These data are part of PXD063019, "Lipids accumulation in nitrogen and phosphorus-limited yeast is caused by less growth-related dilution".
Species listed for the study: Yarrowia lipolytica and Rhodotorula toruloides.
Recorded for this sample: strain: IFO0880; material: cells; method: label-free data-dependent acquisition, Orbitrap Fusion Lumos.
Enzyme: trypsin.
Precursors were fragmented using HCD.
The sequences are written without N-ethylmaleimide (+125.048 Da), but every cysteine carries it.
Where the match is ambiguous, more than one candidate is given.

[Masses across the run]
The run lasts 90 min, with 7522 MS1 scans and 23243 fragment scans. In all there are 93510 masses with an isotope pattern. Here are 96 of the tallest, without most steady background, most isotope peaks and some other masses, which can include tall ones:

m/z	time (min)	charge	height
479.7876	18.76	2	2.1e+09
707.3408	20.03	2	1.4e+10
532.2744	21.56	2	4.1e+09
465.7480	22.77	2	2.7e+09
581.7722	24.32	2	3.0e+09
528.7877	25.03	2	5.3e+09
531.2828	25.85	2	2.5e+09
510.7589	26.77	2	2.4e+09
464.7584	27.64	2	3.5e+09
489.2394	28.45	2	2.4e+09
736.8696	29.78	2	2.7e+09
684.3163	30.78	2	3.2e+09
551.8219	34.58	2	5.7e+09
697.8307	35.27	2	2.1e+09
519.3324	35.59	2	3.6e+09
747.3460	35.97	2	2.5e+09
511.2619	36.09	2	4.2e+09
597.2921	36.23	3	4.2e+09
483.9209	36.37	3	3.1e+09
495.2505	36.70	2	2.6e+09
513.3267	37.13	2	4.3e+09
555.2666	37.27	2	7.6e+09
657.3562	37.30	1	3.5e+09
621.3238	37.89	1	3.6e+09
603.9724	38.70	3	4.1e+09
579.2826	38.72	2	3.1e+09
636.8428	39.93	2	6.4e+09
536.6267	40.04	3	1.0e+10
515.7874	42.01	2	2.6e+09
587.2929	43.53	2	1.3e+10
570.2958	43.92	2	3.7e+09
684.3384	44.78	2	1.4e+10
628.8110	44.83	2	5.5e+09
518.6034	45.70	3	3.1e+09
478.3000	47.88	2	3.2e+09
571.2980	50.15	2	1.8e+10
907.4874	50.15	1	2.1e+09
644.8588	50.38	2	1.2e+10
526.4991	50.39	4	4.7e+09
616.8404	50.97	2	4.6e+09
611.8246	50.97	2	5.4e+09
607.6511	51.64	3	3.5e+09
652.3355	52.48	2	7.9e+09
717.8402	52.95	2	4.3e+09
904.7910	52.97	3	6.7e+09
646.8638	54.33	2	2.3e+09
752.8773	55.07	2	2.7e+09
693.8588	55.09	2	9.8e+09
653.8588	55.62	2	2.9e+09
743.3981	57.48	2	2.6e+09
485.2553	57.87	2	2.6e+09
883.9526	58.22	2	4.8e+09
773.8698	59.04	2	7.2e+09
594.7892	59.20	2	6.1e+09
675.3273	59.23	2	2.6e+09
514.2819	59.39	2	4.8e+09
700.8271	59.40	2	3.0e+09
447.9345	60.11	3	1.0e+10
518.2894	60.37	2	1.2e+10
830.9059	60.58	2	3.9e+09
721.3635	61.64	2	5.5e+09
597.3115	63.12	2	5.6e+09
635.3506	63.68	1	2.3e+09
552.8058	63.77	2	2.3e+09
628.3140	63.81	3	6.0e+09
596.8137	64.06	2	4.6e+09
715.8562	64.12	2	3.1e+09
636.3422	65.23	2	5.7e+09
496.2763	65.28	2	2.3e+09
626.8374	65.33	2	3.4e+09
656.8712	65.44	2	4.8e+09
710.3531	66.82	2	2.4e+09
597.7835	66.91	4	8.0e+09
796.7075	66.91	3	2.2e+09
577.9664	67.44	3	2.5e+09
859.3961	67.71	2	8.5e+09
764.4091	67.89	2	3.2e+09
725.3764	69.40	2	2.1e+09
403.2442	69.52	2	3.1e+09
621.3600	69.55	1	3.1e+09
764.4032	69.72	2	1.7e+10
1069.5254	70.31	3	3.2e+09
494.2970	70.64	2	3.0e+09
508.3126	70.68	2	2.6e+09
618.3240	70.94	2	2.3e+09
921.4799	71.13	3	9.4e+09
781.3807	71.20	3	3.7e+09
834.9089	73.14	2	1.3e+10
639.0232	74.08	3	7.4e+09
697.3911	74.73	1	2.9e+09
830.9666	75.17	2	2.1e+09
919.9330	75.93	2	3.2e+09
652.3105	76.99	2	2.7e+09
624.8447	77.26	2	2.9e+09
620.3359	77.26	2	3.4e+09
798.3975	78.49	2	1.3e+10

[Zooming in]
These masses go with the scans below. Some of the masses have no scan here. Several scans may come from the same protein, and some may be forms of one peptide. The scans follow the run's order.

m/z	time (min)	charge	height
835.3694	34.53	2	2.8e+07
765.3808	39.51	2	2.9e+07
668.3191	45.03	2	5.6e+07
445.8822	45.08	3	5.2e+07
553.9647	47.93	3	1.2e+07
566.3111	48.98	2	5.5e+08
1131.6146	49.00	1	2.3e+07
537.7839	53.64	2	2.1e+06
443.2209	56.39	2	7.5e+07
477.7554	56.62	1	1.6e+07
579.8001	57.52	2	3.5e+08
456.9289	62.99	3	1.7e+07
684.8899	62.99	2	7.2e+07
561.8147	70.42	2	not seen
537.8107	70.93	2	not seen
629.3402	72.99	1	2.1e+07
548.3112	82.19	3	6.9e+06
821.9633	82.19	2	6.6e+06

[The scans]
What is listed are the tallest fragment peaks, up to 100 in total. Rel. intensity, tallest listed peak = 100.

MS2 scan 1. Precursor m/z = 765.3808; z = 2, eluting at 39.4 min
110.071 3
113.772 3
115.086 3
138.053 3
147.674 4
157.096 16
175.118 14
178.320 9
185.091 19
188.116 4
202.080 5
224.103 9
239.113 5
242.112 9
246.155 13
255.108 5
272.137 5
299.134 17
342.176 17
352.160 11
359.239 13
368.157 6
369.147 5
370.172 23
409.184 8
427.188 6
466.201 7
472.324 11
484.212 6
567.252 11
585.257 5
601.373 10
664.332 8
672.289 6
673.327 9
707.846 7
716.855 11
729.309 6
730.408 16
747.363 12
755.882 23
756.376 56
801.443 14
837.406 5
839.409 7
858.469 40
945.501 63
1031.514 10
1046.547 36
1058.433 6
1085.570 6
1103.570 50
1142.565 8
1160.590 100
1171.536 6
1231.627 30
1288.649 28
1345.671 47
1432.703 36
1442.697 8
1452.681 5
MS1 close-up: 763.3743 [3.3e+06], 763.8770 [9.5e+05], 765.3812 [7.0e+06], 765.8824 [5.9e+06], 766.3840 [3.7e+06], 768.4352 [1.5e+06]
Ions assigned: y1 (175.118); y2 (246.155); y3 (359.239); y4 (472.324); y5 (601.373); y6 (730.408); y7 (801.443); y8 (858.469); y9 (945.501); y10 (1046.547); y11 (1103.570); y12 (1160.590); y13 (1231.627); y14 (1288.649); y15 (1345.671); y15(2+) (673.327); y16 (1432.703); y16(2+) (716.855); b2 (185.091); b3 (242.112); b4 (299.134); b5 (370.172); b6 (427.188); b7 (484.212); b8 (585.257); b9 (672.289); b10 (729.309); b13 (1058.433); b14 (1171.536); y11-18 (1085.570); y12-18 (1142.565); y15-18(2+) (664.332); y16-18(2+) (707.846); b3-18 (224.103); b5-18 (352.160); b6-18 (409.184); b7-18 (466.201); b8-18 (567.252); a2 (157.096); a5 (342.176); precursor-18(2+) (756.376); internal SGG (202.080)
Ranked matches:
* PSGGAGGTSGAEEIIAR, 0.99
Source protein: non-specific serine/threonine protein kinase (FGENESH: predicted gene_11.295, A0A0K3CLW8)

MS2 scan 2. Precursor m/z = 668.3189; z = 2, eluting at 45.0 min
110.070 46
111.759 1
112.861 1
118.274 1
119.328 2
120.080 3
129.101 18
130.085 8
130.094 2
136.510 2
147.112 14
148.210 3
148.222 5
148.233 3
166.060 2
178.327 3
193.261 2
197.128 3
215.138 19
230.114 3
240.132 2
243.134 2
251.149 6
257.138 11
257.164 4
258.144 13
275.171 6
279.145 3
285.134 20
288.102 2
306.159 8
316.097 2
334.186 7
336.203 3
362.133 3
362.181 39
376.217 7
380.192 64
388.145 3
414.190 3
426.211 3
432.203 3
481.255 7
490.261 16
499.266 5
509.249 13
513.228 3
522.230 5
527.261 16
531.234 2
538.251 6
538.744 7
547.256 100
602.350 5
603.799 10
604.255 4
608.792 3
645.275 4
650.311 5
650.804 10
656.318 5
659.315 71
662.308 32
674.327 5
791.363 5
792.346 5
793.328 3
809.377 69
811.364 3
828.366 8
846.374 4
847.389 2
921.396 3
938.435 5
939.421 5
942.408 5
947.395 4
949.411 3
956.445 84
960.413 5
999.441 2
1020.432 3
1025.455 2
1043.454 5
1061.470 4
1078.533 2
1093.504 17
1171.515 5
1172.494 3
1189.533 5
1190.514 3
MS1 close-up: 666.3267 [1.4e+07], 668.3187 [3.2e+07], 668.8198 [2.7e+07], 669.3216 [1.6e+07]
Ions assigned: y1 (147.112); y2 (275.171); y3 (376.217); y4 (490.261); y6 (662.308); y7 (809.377); y8 (956.445); y9 (1093.504); y9(2+) (547.256); y10(2+) (603.799); b2 (243.134); b3 (380.192); b4 (527.261); b5 (674.327); b7 (846.374); b8 (960.413); b9 (1061.470); b9(2+) (531.234); b10 (1189.533); y1-18 (129.101); y1-17 (130.085); y2-17 (258.144); y6-17 (645.275); y7-18 (791.363); y7-17 (792.346); y8-18 (938.435); y8-17 (939.421); y9-18(2+) (538.251); y9-17(2+) (538.744); b3-18 (362.181); b4-18 (509.249); b5-18 (656.318); b7-18 (828.366); b8-18 (942.408); b9-18 (1043.454); b9-18(2+) (522.230); b10-18 (1171.515); b10-17 (1172.494); a2 (215.138); a4 (499.266); precursor-18(2+) (659.315); internal TQ (230.114); internal IH (251.149); internal HF-28 (257.138); internal HF (285.134); internal GDNT (388.145); internal HFF (432.203); imm H (110.070); imm F (120.080)
Ranked matches:
* EIHFFGDNTQK, 0.99
Source protein: Phosphomannomutase (RHTO0S_01e17150g, A0A061ANC2)

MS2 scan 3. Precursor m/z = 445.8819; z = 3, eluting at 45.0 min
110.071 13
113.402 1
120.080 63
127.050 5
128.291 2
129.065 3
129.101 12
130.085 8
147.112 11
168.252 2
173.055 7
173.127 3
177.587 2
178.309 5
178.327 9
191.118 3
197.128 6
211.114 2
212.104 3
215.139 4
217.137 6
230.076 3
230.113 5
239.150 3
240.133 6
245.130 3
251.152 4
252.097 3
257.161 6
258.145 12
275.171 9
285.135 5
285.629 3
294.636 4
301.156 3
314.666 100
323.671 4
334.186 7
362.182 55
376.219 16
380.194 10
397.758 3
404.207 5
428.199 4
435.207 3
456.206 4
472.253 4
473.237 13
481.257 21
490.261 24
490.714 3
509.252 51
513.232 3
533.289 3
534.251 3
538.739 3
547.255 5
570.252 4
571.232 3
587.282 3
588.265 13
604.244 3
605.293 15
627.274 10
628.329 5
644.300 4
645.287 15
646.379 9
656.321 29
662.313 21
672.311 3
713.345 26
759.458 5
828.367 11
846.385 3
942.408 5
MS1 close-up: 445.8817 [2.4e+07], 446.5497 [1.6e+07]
The same neutral mass as scan 2, at another charge and at about the same time. The peaks in common include scan 2's b3, b7, y1, y2, y3, y4, y6 and y9(2+).
Ions assigned: y1 (147.112); y2 (275.171); y3 (376.219); y4 (490.261); y5 (605.293); y6 (662.313); y9(2+) (547.255); b3 (380.194); b7 (846.385); y1-18 (129.101); y1-17 (130.085); y2-18 (257.161); y2-17 (258.145); y4-18 (472.253); y4-17 (473.237); y5-18 (587.282); y5-17 (588.265); y5-17(2+) (294.636); y6-18 (644.300); y6-17 (645.287); y9-17(2+) (538.739); b3-18 (362.182); b4-18 (509.252); b5-18 (656.321); b6-18 (713.345); b7-18 (828.367); b8-18 (942.408); a2 (215.139); internal GD (173.055); internal TQ-18 (212.104); internal DN (230.076); internal TQ (230.113); internal IH (251.152); internal HF (285.135); imm H (110.071); imm F (120.080)
Ranked matches:
* EIHFFGDNTQK, 0.99
Source protein: Phosphomannomutase (RHTO0S_01e17150g, A0A061ANC2)

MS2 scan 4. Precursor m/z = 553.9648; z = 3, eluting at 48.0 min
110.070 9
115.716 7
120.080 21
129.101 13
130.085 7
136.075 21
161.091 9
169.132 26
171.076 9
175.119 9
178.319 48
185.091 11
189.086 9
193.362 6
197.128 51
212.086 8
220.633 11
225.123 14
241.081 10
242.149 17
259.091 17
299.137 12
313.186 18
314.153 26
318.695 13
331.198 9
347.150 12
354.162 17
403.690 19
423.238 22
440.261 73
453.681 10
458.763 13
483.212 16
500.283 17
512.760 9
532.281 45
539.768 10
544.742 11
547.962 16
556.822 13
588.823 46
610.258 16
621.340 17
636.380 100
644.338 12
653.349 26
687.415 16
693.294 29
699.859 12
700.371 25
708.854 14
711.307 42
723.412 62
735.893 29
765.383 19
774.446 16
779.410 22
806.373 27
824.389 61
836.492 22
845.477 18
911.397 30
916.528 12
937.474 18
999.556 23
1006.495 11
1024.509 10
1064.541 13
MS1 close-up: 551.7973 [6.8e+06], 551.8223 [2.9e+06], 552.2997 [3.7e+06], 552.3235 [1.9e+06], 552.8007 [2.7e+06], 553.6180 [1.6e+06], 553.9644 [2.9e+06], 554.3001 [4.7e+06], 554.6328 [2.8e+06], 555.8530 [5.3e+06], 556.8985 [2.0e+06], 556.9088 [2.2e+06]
Ions assigned: y1 (175.119); y4 (440.261); y4(2+) (220.633); y6 (636.380); y6(2+) (318.695); y7 (723.412); y8 (836.492); b7 (610.258); b8 (711.307); b9 (824.389); b10 (937.474); b11 (1024.509); b11(2+) (512.760); y4-17 (423.238); b8-18 (693.294); b8-18(2+) (347.150); b9-18 (806.373); b9-18(2+) (403.690); b11-18 (1006.495); precursor-18(3+) (547.962); internal PV-28 (169.132); internal SP (185.091); internal PV (197.128); imm H (110.070)
Ranked matches:
* AHSGGAETLLSPVPPAR, 0.90
Source protein: Proteophosphoglycan ppg4 (FGENESH: predicted gene_13.258, A0A0K3CPD7)

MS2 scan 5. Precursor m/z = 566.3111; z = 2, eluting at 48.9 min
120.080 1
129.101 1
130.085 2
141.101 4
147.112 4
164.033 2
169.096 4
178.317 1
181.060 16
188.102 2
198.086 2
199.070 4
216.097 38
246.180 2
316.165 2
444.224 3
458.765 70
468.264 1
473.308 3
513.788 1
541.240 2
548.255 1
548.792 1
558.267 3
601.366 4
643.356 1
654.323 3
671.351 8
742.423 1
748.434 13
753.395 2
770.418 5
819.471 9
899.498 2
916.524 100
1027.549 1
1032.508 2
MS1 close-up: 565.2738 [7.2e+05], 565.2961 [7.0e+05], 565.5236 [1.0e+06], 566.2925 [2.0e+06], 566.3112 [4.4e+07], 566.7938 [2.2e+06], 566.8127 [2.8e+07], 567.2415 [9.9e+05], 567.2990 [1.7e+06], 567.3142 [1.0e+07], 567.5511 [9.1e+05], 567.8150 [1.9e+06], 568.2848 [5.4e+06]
Ions assigned: y1 (147.112); y2 (246.180); y4 (473.308); y5 (601.366); y6 (748.434); y7 (819.471); y8 (916.524); y8(2+) (458.765); b2 (216.097); y1-18 (129.101); y1-17 (130.085); y8-17 (899.498); y9-17 (1027.549); b2-18 (198.086); b2-17 (199.070); a2 (188.102); internal PA-28 (141.101); internal PA (169.096); internal PAF (316.165); internal QPAF (444.224); internal PAFQN (558.267); internal PAFQNL (671.351); imm F (120.080)
Ranked matches:
* SQPAFQNLVK, 0.99
Source protein: RHTO0S08e06458g1_1 (RHTO0S_08e06458g, A0A061B1X1)

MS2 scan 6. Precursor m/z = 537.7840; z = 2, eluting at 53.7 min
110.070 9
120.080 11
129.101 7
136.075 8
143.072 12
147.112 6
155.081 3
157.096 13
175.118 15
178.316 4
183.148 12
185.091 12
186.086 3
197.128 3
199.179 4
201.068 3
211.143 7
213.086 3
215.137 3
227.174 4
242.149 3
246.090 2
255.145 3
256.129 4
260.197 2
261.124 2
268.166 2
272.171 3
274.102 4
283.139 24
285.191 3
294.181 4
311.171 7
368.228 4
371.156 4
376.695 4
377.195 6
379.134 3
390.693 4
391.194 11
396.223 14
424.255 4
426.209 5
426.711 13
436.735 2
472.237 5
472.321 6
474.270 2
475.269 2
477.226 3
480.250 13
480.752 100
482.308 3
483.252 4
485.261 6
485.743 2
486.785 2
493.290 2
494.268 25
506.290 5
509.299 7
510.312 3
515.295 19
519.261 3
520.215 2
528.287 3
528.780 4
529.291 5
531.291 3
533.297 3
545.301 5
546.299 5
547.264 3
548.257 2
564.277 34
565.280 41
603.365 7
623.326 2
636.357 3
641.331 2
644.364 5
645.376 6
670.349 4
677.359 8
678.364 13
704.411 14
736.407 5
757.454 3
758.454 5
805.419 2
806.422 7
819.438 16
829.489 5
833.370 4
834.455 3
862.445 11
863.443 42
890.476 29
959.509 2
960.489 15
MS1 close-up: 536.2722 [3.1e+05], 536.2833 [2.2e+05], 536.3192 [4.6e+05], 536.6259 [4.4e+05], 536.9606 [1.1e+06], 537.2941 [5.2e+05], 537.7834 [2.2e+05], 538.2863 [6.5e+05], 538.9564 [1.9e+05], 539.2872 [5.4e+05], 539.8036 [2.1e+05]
Ions assigned: y1 (175.118); y4 (472.321); y5 (603.365); y6 (704.411); y7 (819.438); y8 (890.476); y9(2+) (494.268); b2 (185.091); b3 (256.129); b4 (371.156); y8-18(2+) (436.735); y9-18(2+) (485.261); a2 (157.096); precursor-18(2+) (528.780)
Ranked matches:
* SPADTMAILR, 0.99
Source protein: Phosphomannomutase (RHTO0S_01e17150g, A0A061ANC2)

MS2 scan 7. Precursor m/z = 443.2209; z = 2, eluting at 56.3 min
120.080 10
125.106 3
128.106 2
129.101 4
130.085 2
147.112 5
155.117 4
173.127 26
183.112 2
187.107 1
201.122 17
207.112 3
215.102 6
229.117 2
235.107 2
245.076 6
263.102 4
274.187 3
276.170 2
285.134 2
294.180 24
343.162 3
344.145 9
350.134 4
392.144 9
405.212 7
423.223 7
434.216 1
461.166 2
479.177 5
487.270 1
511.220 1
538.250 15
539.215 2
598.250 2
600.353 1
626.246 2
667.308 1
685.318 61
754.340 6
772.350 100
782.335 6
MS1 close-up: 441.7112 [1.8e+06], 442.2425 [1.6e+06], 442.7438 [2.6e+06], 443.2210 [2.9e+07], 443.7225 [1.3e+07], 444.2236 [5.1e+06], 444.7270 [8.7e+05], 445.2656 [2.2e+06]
Ions assigned: y1 (147.112); y2 (294.180); y3 (423.223); y4 (538.250); y5 (685.318); y5(2+) (343.162); y6 (772.350); b2 (201.122); y1-18 (129.101); y1-17 (130.085); y2-18 (276.170); y3-18 (405.212); y5-18 (667.308); y6-18 (754.340); b2-18 (183.112); a2 (173.127); precursor-18(2+) (434.216); internal SF-28 (207.112); internal SF (235.107); internal DE (245.076); internal FD (263.102); internal SFD (350.134); internal FDE (392.144); internal SFDE (479.177); internal FDEF (539.215); imm F (120.080)
Ranked matches:
* LSFDEFK, 0.99
Source protein: Calcineurin subunit B (Rt10032_c07g3053, A0A511KGI5)

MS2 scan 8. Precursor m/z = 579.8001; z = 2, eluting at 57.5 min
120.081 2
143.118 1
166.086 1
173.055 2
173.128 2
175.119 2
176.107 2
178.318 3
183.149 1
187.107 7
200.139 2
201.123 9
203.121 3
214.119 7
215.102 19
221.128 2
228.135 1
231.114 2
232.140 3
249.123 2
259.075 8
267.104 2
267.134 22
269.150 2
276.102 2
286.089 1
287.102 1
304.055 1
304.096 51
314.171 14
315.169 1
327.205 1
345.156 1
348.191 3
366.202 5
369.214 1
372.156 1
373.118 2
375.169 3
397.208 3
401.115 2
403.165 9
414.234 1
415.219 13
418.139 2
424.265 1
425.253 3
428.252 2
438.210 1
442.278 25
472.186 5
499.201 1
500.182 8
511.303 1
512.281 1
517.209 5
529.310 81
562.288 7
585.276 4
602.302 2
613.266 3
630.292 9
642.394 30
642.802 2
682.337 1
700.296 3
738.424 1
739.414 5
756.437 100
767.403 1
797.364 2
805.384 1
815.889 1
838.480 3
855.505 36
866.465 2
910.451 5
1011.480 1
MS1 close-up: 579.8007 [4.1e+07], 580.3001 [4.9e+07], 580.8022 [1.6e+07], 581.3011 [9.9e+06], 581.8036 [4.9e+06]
Ions assigned: y1 (175.119); y2 (232.140); y4 (442.278); y5 (529.310); y6 (642.394); y7 (756.437); y8 (855.505); y8(2+) (428.252); b2 (173.055); b3 (304.096); b4 (403.165); b5 (517.209); b6 (630.292); y4-18 (424.265); y4-17 (425.253); y5-18 (511.303); y5-17 (512.281); y7-18 (738.424); y7-17 (739.414); y8-17 (838.480); b3-18 (286.089); b5-18 (499.201); b5-17 (500.182); b6-17 (613.266); b7-17 (700.296); a3 (276.102); a4 (375.169); a6 (602.302); internal IS-28 (173.128); internal NI-28 (200.139); internal IS (201.123); internal MV-28 (203.121); internal VN (214.119); internal NI (228.135); internal MV (231.114); internal NIS (315.169); internal VNI (327.205); internal VNIS (414.234)
Ranked matches:
* N(deam)GMVNISPIGR, 0.99
Source protein: Phosphomannomutase (RHTO0S_01e17150g, A0A061ANC2)

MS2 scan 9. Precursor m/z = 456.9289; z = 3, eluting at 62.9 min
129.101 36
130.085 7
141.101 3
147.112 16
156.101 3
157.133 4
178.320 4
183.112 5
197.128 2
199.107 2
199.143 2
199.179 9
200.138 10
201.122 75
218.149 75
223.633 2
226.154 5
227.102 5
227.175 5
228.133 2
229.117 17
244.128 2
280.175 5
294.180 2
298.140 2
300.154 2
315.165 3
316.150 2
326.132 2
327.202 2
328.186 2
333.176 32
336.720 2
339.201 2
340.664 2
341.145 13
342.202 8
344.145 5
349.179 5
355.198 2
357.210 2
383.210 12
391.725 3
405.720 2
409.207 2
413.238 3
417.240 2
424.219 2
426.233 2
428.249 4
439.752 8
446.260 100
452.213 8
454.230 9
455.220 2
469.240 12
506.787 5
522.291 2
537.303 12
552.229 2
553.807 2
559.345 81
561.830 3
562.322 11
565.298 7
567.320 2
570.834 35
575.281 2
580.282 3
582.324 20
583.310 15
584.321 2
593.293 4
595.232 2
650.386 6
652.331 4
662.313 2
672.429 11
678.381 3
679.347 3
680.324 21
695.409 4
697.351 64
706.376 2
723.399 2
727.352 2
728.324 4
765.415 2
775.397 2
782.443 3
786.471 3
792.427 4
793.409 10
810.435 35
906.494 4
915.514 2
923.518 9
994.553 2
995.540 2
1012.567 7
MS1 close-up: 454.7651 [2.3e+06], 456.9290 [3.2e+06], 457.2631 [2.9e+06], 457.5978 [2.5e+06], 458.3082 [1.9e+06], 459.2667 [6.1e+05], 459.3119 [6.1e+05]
Ions assigned: y1 (147.112); y2 (218.149); y3 (333.176); y4 (446.260); y4(2+) (223.633); y5 (559.345); y5(2+) (280.175); y6 (672.429); y6(2+) (336.720); y7 (786.471); y8 (915.514); y9 (1012.567); y9(2+) (506.787); y10(2+) (570.834); b2 (229.117); b3 (357.210); b5 (583.310); b6 (697.351); b6(2+) (349.179); b7 (810.435); b7(2+) (405.720); b8 (923.518); y1-18 (129.101); y1-17 (130.085); y2-18 (200.138); y3-18 (315.165); y3-17 (316.150); y4-18 (428.249); y9-18 (994.553); y9-17 (995.540); y10-18(2+) (561.830); y10-17(2+) (562.322); b3-18 (339.201); b5-18 (565.298); b6-18 (679.347); b6-17 (680.324); b6-17(2+) (340.664); b7-18 (792.427); b7-17 (793.409); b8-17 (906.494); a2 (201.122); a7 (782.443); internal PE-28 (199.107); internal LL-28 (199.179); internal KP (226.154); internal PE (227.102); internal LL (227.175); internal NL (228.133); internal LDA (300.154); internal PEN (341.145); internal LLD (342.202); internal KPE (355.198); internal LLDA (413.238); internal PENL (454.230); internal KPEN (469.240)
Ranked matches:
* DIKPENLLLDAK, 0.99
Source protein: non-specific serine/threonine protein kinase (FGENESH: predicted gene_11.295, A0A0K3CLW8)

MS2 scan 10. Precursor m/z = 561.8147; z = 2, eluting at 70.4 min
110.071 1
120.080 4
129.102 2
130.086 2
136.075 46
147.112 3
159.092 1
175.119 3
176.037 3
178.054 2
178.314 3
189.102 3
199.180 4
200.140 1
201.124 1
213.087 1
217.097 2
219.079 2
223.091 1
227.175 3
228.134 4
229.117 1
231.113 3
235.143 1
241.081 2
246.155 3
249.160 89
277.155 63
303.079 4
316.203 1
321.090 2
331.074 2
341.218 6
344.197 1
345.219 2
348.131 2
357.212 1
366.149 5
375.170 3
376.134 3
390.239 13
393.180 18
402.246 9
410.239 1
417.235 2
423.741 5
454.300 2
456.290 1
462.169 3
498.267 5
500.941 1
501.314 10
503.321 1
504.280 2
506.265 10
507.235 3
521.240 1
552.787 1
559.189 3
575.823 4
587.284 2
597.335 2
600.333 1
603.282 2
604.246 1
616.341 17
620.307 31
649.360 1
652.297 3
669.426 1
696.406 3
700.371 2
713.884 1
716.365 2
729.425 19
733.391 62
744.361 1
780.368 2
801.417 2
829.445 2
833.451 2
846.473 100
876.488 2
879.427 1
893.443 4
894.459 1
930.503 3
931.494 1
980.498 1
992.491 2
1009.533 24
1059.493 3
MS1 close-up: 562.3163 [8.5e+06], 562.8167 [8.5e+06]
Ions assigned: no ion series assigned
Ranked matches: not identified

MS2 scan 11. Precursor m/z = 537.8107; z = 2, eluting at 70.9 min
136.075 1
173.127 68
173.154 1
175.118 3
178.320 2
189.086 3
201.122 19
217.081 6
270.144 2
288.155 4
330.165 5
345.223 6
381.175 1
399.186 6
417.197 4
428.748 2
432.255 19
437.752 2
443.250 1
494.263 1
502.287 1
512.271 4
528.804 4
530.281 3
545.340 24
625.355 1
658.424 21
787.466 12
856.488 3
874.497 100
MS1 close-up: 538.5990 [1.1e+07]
Ions assigned: y1 (175.118); y3 (345.223); y4 (432.255); y5 (545.340); y6 (658.424); y7 (787.466); y8 (874.497); y8(2+) (437.752); b2 (201.122); b3 (288.155); b4 (417.197); b5 (530.281); y8-18 (856.488); y8-18(2+) (428.748); b3-18 (270.144); b4-18 (399.186); b5-18 (512.271); b6-18 (625.355); a2 (173.127); a5 (502.287); precursor-18(2+) (528.804); internal SE-28 (189.086); internal SE (217.081); internal ISE (330.165); internal ISEL (443.250)
Ranked matches:
* SISELLSGIR, 0.99
Source protein: ABC transporter (AAT19DRAFT_8693, A0A2T0AHY5)

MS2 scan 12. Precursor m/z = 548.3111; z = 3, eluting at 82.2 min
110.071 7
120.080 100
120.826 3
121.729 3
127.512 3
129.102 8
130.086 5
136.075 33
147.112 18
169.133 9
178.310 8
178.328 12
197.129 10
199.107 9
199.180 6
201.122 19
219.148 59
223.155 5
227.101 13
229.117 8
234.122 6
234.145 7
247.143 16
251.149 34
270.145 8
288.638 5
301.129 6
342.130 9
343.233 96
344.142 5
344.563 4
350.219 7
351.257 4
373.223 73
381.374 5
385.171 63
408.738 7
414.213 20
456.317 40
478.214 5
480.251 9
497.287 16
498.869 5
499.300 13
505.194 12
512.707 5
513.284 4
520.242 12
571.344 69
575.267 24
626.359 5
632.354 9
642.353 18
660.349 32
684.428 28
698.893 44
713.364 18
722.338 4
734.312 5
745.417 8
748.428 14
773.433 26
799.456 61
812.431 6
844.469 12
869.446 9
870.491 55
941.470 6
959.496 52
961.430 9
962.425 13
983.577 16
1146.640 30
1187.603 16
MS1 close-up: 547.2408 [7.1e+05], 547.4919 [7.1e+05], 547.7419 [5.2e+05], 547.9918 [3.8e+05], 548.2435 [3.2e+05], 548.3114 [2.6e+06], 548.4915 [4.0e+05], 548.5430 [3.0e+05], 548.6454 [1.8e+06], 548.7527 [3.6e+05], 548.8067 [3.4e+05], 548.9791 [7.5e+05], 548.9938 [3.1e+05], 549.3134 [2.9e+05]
Ions assigned: y1 (147.112); y3 (343.233); y4 (456.317); y5 (571.344); y6 (684.428); y7 (799.456); y8 (870.491); y9 (983.577); y10 (1146.640); y11(2+) (642.353); y12(2+) (698.893); y13(2+) (748.428); b2 (247.143); b4 (497.287); b5 (660.349); b6 (773.433); b7 (844.469); b8 (959.496); b8(2+) (480.251); b10 (1187.603); y1-18 (129.102); y1-17 (130.086); a2 (219.148); a5 (632.354); internal PV-28 (169.133); internal PV (197.129); internal DL-28 (201.122); internal LH-28 (223.155); internal DL (229.117); internal LH (251.149); internal HY (301.129); internal DLD (344.142); internal VLH (350.219); internal LHY (414.213); internal VLHY (513.284); imm H (110.071); imm F (120.080); imm Y (136.075)
Ranked matches:
* FVLHYIADLDIPVK, 0.99
Source protein: Phosphomannomutase (RHTO0S_01e17150g, A0A061ANC2)

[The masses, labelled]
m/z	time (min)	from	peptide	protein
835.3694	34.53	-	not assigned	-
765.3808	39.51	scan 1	PSGGAGGTSGAEEIIAR	non-specific serine/threonine protein kinase (A0A0K3CLW8)
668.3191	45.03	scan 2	EIHFFGDNTQK	Phosphomannomutase (A0A061ANC2)
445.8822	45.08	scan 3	EIHFFGDNTQK	Phosphomannomutase (A0A061ANC2)
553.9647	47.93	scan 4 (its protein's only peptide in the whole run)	AHSGGAETLLSPVPPAR	Proteophosphoglycan ppg4 (A0A0K3CPD7) (rests on one peptide)
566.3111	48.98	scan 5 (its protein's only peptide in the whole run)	SQPAFQNLVK	RHTO0S08e06458g1_1 (A0A061B1X1) (rests on one peptide)
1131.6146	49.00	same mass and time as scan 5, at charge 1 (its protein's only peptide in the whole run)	SQPAFQNLVK	RHTO0S08e06458g1_1 (A0A061B1X1) (rests on one peptide)
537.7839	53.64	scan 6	SPADTMAILR	Phosphomannomutase (A0A061ANC2)
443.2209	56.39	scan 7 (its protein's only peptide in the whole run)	LSFDEFK	Calcineurin subunit B (A0A511KGI5) (rests on one peptide)
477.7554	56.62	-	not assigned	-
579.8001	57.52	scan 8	N(deam)GMVNISPIGR	Phosphomannomutase (A0A061ANC2)
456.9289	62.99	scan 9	DIKPENLLLDAK	non-specific serine/threonine protein kinase (A0A0K3CLW8)
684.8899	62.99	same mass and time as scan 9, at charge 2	DIKPENLLLDAK	non-specific serine/threonine protein kinase (A0A0K3CLW8)
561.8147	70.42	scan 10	not assigned	-
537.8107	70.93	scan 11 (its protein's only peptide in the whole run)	SISELLSGIR	ABC transporter (A0A2T0AHY5) (rests on one peptide)
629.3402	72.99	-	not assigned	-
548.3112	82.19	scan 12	FVLHYIADLDIPVK	Phosphomannomutase (A0A061ANC2)
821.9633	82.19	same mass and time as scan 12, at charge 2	FVLHYIADLDIPVK	Phosphomannomutase (A0A061ANC2)

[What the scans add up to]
- Scans 1 and 9: 2 peptides of non-specific serine/threonine protein kinase (FGENESH: predicted gene_11.295, A0A0K3CLW8). These scans cover residues 169-185 and 588-599 of its 750 residues.
- Scans 2, 3, 6, 8 and 12: 4 peptides of Phosphomannomutase (RHTO0S_01e17150g, A0A061ANC2). These scans cover residues 115-128, 137-147, 216-226 and 246-255 of its 260 residues.